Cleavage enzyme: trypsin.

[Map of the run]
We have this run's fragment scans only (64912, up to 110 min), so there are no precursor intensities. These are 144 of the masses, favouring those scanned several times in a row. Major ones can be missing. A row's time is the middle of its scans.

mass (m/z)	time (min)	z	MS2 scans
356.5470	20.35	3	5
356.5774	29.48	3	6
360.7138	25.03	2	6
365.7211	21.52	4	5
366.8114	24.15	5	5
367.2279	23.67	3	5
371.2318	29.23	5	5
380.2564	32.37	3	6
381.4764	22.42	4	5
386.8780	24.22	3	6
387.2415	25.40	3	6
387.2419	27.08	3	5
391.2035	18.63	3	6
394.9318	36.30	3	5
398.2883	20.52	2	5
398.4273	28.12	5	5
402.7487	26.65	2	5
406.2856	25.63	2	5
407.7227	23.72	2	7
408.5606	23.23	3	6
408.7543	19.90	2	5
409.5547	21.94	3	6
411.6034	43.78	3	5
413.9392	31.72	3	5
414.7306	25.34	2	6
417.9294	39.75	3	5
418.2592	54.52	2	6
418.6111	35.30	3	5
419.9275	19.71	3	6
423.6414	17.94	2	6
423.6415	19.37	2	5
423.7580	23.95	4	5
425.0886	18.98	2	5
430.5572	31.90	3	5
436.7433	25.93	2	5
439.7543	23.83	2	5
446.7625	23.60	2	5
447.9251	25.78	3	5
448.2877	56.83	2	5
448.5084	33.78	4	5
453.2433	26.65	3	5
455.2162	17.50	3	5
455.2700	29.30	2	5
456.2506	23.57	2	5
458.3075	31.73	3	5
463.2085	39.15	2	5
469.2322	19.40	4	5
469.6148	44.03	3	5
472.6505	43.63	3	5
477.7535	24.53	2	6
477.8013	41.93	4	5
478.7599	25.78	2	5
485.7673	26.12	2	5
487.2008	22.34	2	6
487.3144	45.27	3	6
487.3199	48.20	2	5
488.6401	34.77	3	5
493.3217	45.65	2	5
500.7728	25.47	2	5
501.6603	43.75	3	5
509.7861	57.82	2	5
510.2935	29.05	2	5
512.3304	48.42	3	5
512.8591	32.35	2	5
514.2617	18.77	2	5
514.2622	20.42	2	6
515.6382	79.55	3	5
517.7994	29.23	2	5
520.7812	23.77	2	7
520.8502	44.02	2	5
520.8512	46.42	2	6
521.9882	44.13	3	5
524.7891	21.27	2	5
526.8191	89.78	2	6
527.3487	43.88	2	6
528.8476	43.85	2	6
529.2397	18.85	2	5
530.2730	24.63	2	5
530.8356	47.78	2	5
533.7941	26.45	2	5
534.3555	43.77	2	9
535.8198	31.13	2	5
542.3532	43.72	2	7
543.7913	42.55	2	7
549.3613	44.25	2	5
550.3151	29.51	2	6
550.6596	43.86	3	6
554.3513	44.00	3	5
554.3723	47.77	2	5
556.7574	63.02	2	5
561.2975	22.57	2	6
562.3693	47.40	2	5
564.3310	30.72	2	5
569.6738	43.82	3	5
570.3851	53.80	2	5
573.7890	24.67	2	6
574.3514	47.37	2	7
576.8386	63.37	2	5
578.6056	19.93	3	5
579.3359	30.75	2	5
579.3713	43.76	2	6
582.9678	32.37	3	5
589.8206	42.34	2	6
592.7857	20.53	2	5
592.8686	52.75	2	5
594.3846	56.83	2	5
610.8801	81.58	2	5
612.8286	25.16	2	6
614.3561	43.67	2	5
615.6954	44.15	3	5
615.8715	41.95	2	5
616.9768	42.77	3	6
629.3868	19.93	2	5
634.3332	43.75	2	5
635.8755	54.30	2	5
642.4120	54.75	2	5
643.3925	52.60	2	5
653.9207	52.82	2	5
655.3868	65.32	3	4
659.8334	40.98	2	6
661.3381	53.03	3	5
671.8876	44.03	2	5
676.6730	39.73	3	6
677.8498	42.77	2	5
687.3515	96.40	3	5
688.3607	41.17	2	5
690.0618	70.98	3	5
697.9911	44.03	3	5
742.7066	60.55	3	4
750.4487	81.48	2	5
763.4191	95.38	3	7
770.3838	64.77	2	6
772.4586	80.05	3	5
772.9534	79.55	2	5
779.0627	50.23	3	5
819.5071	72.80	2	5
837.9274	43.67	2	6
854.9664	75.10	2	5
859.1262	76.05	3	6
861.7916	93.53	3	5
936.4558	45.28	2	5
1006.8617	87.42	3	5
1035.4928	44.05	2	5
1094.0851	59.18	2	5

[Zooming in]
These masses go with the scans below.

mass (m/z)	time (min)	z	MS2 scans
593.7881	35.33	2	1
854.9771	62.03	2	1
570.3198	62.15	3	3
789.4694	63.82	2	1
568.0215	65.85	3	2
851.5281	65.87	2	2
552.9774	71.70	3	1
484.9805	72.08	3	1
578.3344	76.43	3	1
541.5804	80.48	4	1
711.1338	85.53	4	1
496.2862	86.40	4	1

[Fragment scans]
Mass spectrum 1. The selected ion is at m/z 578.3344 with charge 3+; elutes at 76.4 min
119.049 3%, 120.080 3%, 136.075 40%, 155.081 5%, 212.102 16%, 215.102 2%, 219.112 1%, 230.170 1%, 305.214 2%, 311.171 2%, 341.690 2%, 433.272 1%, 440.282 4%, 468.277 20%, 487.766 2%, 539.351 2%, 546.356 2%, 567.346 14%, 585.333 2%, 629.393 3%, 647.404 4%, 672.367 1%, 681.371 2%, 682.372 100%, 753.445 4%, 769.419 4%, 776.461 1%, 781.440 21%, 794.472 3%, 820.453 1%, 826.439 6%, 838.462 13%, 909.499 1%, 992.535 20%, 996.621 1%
Fragment assignments: 120.08 is immonium F; 305.21 is intact tag; 433.27 is b2; 546.36 is b3; 585.33 is y5; 629.39 is b4-H2O; 647.40 is b4; 672.37 is y6; 769.42 is y7; 776.46 is b5-H2O; 794.47 is b5; 826.44 is y8
Suggested sequence: [+304.2071]-AGLTFIGPSPEAIR
How sure: 90%

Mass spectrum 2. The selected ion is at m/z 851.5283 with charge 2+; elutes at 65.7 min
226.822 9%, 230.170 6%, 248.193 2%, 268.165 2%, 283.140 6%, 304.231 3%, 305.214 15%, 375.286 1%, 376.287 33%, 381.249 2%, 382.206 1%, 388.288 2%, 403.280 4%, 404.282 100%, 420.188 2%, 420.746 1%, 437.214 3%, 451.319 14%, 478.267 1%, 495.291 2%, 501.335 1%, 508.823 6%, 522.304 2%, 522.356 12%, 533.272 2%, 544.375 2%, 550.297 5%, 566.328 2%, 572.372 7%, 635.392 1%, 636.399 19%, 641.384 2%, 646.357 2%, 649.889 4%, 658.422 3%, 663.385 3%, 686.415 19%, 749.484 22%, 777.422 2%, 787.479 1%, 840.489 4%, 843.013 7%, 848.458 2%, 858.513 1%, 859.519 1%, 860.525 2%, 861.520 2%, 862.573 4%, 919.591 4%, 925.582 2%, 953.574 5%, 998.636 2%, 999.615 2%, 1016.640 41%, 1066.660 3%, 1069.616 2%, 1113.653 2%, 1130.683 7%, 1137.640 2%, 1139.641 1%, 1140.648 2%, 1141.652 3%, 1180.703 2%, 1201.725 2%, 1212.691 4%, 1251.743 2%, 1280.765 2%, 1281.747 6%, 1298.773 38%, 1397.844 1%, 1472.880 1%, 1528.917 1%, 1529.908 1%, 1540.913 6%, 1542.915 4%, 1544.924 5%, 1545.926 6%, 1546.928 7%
Fragment assignments: 268.17 is int(PGI); 283.14 is int(PAN); 305.21 is intact tag; 376.29 is a1; 381.25 is int(PGIL); 382.21 is int(NPGI); 404.28 is b1; 437.21 is int(PANPG); 451.32 is y1; 495.29 is int(PGILN); 501.34 is b2; 508.82 is y7 2+; 522.36 is y2; 544.38 is a3; 550.30 is int(PANPGI); 566.33 is int(PGILNA); 572.37 is b3; 636.40 is y3; 649.89 is y10 2+; 658.42 is a4; 686.42 is b4; 749.48 is y4; 840.49 is b6; 843.01 is prec-NH3 2+; 862.57 is y5; 919.59 is y6; 925.58 is a7; 953.57 is b7; 999.62 is y7-NH3; 1016.64 is y7; 1066.66 is b8; 1113.65 is y8-NH3; 1130.68 is y8; 1180.70 is b9; 1201.73 is y9; 1251.74 is b10; 1281.75 is y10-NH3; 1298.77 is y10
Suggested sequence: [+304.2071]-VPANPGILNAK[+304.2071]
How sure: 99%

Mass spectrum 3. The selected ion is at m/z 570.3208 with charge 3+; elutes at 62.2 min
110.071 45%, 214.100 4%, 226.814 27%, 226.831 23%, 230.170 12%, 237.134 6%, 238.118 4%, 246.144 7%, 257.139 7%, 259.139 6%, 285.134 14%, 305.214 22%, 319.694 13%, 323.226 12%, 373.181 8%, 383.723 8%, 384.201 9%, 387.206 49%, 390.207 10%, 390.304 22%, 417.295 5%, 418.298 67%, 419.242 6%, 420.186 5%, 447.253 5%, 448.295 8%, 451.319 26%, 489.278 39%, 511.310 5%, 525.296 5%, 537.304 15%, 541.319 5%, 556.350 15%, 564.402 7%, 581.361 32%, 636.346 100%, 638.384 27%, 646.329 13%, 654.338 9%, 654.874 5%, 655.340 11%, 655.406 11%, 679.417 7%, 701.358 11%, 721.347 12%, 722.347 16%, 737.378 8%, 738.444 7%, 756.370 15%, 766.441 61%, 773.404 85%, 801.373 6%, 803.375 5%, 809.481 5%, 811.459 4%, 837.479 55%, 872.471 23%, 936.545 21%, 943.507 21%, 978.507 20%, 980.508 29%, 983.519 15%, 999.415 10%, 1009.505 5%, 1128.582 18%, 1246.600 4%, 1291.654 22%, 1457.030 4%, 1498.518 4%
Fragment assignments: 110.07 is immonium H; 237.13 is int(VH); 257.14 is int(HF-CO); 259.14 is y2-NH3; 285.13 is int(HF); 305.21 is intact tag; 373.18 is y3-NH3; 384.20 is int(VHF); 387.21 is y6 2+; 390.21 is y3; 390.30 is a1; 418.30 is b1; 420.19 is int(YGQA); 489.28 is y4; 537.30 is b7 2+; 581.36 is b2; 636.35 is y5; 638.38 is b3; 646.33 is y11 2+; 738.44 is a4; 756.37 is y6-NH3; 766.44 is b4; 773.40 is y6; 809.48 is a5; 837.48 is b5; 872.47 is y7; 936.55 is b6; 943.51 is y8; 1128.58 is y10; 1291.65 is y11
Suggested sequence: [+304.2071]-IYGQAVHFVNTR
How sure: 99%

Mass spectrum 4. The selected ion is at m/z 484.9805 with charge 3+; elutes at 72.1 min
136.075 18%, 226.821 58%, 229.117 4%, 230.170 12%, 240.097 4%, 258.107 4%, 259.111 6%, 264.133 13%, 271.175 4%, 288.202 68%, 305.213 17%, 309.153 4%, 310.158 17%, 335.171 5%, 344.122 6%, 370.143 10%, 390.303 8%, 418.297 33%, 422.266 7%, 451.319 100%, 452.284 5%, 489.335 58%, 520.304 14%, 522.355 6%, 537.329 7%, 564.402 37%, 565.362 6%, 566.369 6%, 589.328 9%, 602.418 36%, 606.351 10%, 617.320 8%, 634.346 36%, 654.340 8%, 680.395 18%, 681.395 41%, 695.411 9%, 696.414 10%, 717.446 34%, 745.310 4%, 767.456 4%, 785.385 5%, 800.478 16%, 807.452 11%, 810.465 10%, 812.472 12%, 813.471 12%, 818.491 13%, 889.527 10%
Fragment assignments: 229.12 is int(LD); 305.21 is intact tag; 390.30 is a1; 418.30 is b1; 451.32 is y1; 489.34 is b2; 564.40 is y2; 602.42 is b3; 717.45 is b4; 800.48 is b5-H2O; 818.49 is b5; 889.53 is b6
Suggested sequence: [+304.2071]-LALDTAIK[+304.2071]
How sure: 99%

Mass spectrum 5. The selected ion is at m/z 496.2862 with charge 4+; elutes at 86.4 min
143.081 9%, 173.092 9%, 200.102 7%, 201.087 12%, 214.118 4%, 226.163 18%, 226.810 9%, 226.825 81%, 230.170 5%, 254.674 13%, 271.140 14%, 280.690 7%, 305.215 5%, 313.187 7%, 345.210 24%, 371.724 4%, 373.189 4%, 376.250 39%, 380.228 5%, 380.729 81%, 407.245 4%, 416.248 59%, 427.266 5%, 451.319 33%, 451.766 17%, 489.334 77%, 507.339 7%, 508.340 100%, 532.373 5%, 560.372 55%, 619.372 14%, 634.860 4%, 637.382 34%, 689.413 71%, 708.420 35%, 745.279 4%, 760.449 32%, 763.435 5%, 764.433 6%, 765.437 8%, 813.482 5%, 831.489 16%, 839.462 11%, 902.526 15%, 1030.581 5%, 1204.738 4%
Fragment assignments: 143.08 is int(AA); 173.09 is int(AE-CO); 200.10 is int(AQ); 201.09 is int(AE); 214.12 is int(AAA); 226.16 is y1 2+; 254.67 is y2 2+; 271.14 is int(AAQ); 305.22 is intact tag; 313.19 is int(AQL); 373.19 is int(QLM); 376.25 is b1; 451.32 is y1; 489.33 is b2; 508.34 is y2; 532.37 is a3; 560.37 is b3; 619.37 is y3-H2O; 637.38 is y3; 689.41 is b4; 708.42 is y4; 760.45 is b5; 813.48 is b6-H2O; 831.49 is b6; 839.46 is y5; 902.53 is b7; 1030.58 is b8
Suggested sequence: [+304.2071]-AIAEAAAQLMAEGK[+304.2071]
How sure: 99%

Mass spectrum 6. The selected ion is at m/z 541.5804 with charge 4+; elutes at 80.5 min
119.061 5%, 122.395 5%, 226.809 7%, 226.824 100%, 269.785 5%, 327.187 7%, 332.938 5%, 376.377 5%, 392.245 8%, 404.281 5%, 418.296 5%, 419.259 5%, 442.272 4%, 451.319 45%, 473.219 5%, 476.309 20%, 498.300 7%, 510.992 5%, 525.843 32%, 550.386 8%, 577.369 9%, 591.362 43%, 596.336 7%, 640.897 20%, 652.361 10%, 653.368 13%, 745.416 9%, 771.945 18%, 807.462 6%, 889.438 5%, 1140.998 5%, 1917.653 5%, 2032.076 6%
Fragment assignments: 451.32 is y1; 476.31 is b3 2+; 525.84 is b4 2+; 550.39 is y2; 591.36 is b5 2+; 640.90 is b6 2+; 771.95 is b8 2+; 807.46 is b9 2+
Suggested sequence: [+304.2071]-K[+304.2071]VDVMVFDAVK[+304.2071]
How sure: 99%

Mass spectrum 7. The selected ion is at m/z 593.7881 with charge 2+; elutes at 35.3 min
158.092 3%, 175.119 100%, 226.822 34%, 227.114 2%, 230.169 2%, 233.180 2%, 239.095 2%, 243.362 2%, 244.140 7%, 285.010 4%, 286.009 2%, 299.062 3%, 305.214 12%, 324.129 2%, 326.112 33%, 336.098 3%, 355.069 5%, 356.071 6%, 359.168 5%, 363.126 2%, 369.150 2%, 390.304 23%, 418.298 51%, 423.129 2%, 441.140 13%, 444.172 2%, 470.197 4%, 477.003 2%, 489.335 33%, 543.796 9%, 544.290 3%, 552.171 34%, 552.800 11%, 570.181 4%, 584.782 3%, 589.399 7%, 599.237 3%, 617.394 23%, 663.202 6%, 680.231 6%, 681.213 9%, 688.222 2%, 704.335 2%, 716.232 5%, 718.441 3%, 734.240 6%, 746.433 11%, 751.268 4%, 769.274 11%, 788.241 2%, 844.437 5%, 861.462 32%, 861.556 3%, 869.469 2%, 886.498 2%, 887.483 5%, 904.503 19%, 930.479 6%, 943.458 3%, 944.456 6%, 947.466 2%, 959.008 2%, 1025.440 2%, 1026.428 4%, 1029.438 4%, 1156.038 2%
Fragment assignments: 158.09 is y1-NH3; 175.12 is y1; 305.21 is intact tag; 326.11 is y2; 390.30 is a1; 418.30 is b1; 423.13 is y3-H2O; 441.14 is y3; 444.17 is int(AQED); 489.34 is b2; 552.17 is y4-H2O; 570.18 is y4; 584.78 is prec-H2O 2+; 589.40 is a3; 617.39 is b3; 680.23 is y5-H2O; 681.21 is y5-NH3; 718.44 is a4; 746.43 is b4; 751.27 is y6-H2O; 769.27 is y6; 844.44 is b5-NH3; 861.46 is b5
Suggested sequence: [+304.2071]-IAQEDC[+47.9847]R
How sure: 90%

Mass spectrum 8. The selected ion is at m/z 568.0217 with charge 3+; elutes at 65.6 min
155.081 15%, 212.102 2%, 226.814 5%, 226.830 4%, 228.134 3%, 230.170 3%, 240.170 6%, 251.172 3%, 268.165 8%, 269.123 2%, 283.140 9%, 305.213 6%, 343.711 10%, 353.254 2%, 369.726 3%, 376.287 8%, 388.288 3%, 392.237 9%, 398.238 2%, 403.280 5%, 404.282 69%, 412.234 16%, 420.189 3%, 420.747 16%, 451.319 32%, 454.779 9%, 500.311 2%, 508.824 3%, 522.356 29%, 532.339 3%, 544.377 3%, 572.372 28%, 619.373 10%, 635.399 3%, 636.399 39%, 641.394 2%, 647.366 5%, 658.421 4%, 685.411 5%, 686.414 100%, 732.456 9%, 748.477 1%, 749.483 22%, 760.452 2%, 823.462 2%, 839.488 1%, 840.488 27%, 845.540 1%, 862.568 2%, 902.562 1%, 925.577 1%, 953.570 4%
Same neutral mass as scan 2, at another charge and at about the same time. The peaks in common include scan 2's b6, b7, y1, y2, y3, y4, y5 and y7 2+.
Fragment assignments: 155.08 is int(PG); 212.10 is int(NP); 228.13 is int(LN); 268.17 is int(PGI); 269.12 is int(NPG); 283.14 is int(PAN); 305.21 is intact tag; 376.29 is a1; 398.24 is int(GILN); 404.28 is b1; 451.32 is y1; 500.31 is y7-NH3 2+; 508.82 is y7 2+; 522.36 is y2; 544.38 is a3; 572.37 is b3; 619.37 is y3-NH3; 636.40 is y3; 658.42 is a4; 686.41 is b4; 732.46 is y4-NH3; 749.48 is y4; 823.46 is b6-NH3; 840.49 is b6; 845.54 is y5-NH3; 862.57 is y5; 902.56 is y6-NH3; 925.58 is a7; 953.57 is b7
Suggested sequence: [+304.2071]-VPANPGILNAK[+304.2071]
How sure: 99%

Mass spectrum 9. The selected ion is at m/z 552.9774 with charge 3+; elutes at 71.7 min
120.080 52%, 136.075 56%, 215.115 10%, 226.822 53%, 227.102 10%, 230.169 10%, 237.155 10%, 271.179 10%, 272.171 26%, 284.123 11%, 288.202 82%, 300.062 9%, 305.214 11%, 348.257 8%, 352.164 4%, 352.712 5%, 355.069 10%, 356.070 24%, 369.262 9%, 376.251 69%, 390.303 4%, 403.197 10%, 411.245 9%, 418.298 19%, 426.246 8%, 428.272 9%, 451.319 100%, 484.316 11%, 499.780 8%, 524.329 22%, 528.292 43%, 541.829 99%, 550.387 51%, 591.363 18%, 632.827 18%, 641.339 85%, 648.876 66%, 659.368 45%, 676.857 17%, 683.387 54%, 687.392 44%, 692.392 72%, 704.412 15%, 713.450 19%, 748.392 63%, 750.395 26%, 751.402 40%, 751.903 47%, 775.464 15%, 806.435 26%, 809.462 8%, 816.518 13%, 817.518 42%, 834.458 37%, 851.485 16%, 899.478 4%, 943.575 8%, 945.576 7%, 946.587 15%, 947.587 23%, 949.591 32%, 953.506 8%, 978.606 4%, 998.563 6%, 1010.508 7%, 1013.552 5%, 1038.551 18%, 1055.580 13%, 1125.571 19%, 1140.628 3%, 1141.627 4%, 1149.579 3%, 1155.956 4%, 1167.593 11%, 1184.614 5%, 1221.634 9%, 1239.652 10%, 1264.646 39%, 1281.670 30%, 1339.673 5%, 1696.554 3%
Fragment assignments: 120.08 is immonium F; 136.08 is immonium Y; 271.18 is y4 2+; 272.17 is y2; 284.12 is int(PEG); 305.21 is intact tag; 348.26 is a1; 352.16 is int(GFF); 352.71 is y5 2+; 376.25 is b1; 411.25 is y3-NH3; 426.25 is y6 2+; 428.27 is y3; 499.78 is y7 2+; 524.33 is y4-NH3; 528.29 is y8 2+; 632.83 is y10-NH3 2+; 641.34 is y10 2+; 659.37 is b4; 687.39 is y5-NH3; 704.41 is y5; 806.44 is b5; 834.46 is y6-NH3; 851.49 is y6; 953.51 is b6; 998.56 is y7; 1038.55 is y8-NH3; 1055.58 is y8; 1167.59 is y9-NH3; 1184.61 is y9; 1264.65 is y10-NH3; 1281.67 is y10
Suggested sequence: [+304.2071]-APEGFFYLRPR
How sure: 99%

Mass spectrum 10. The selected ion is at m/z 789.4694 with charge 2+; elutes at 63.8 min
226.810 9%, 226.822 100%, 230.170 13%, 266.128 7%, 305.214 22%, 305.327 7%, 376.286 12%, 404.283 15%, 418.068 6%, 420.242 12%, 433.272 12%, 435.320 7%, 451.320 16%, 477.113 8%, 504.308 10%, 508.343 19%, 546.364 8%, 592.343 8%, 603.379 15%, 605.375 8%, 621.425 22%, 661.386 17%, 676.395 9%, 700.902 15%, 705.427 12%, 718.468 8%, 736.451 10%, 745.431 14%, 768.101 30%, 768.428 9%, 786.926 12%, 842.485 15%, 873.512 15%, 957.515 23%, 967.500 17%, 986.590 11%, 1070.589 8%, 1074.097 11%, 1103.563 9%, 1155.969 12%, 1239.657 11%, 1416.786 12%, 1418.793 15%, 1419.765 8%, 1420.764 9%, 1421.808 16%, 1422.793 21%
Fragment assignments: 305.21 is intact tag; 376.29 is a1; 404.28 is b1; 451.32 is y1; 508.34 is y2; 592.34 is b3; 621.43 is y3; 705.43 is b4; 736.45 is y4; 842.49 is b5; 873.51 is y5; 957.52 is b6; 986.59 is y6; 1070.59 is b7
Suggested sequence: [+304.2071]-VGMLHDIGK[+304.2071]
How sure: 99%

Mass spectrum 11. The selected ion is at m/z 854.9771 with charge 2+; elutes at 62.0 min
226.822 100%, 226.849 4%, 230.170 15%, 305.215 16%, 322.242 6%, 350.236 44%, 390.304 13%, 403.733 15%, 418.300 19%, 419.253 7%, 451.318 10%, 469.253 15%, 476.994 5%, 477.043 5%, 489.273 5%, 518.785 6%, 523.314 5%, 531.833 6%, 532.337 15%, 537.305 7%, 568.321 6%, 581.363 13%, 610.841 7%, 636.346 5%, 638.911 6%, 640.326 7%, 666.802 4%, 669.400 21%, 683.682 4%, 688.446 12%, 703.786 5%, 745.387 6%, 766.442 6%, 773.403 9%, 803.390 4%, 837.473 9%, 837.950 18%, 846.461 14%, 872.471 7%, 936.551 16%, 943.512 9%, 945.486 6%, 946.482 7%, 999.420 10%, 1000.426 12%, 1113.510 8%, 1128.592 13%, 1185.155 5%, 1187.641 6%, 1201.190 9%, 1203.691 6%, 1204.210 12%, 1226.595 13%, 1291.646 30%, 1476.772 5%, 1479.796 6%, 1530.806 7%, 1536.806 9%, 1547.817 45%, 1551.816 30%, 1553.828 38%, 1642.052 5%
Same neutral mass as scan 3, at another charge and at about the same time. The peaks in common include scan 3's b7 2+, y4, y5, y6, y7, y8, y10 and y11.
Fragment assignments: 305.22 is intact tag; 390.30 is a1; 418.30 is b1; 489.27 is y4; 537.31 is b7 2+; 581.36 is b2; 610.84 is b8 2+; 636.35 is y5; 766.44 is b4; 773.40 is y6; 837.47 is b5; 846.46 is prec-NH3 2+; 872.47 is y7; 936.55 is b6; 943.51 is y8; 1128.59 is y10; 1291.65 is y11
Suggested sequence: [+304.2071]-IYGQAVHFVNTR
How sure: 99%

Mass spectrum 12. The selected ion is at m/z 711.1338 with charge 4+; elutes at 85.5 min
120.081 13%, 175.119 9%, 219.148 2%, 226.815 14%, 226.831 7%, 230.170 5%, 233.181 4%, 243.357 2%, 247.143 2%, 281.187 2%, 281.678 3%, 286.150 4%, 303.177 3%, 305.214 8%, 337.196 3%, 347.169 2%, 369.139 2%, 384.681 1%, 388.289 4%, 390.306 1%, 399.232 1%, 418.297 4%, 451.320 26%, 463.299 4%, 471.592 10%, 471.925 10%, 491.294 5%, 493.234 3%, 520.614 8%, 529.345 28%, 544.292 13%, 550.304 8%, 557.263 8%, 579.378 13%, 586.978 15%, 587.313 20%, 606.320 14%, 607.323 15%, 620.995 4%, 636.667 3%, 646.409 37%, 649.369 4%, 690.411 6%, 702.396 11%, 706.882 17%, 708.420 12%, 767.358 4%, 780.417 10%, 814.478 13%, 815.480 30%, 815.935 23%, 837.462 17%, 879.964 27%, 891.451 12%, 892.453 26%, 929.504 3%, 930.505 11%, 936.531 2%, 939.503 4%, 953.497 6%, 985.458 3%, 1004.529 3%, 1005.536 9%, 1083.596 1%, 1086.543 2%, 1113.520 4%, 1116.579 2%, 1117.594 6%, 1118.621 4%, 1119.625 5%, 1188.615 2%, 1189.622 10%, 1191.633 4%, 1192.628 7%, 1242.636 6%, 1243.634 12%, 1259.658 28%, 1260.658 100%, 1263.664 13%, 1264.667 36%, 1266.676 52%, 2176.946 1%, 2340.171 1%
Fragment assignments: 120.08 is immonium F; 281.68 is y2-NH3 2+; 305.21 is intact tag; 347.17 is int(FAQ); 390.31 is a1; 418.30 is b1; 451.32 is y1; 471.59 is b9 3+; 471.93 is b9 3+ iso1; 520.61 is b10 3+; 544.29 is b11 3+; 579.38 is y2; 586.98 is b12 3+; 587.31 is b12 3+ iso1; 646.41 is b3; 649.37 is b8 2+; 690.41 is y3-H2O; 706.88 is b9 2+; 708.42 is y3; 767.36 is int(PNRFHD); 780.42 is b10 2+; 815.94 is b11 2+; 837.46 is y4; 879.96 is b12 2+; 936.53 is y5; 953.50 is b13 2+; 1083.60 is y6
Suggested sequence: [+304.2071]-LLDPNRFHDFAQFVEEQK[+304.2071]
How sure: 99%
Further peaks fit a co-eluting peptide: [+304.2071]-WDLGDIIGAR/2 at m/z 710.40, with 175.12 is y1; 303.18 is y3; 529.35 is y5; 606.32 is b2; 814.48 is y8; 891.45 is b5; 929.50 is y9; 1004.53 is b6

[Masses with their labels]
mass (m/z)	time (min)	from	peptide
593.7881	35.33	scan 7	[+304.2071]-IAQEDC[+47.9847]R
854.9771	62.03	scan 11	[+304.2071]-IYGQAVHFVNTR
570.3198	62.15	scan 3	[+304.2071]-IYGQAVHFVNTR
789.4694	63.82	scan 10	[+304.2071]-VGMLHDIGK[+304.2071]
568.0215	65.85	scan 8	[+304.2071]-VPANPGILNAK[+304.2071]
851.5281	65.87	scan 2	[+304.2071]-VPANPGILNAK[+304.2071]
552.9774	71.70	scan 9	[+304.2071]-APEGFFYLRPR
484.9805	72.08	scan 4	[+304.2071]-LALDTAIK[+304.2071]
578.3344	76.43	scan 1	[+304.2071]-AGLTFIGPSPEAIR
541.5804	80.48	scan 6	[+304.2071]-K[+304.2071]VDVMVFDAVK[+304.2071]
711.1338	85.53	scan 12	[+304.2071]-LLDPNRFHDFAQFVEEQK[+304.2071]
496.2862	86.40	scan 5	[+304.2071]-AIAEAAAQLMAEGK[+304.2071]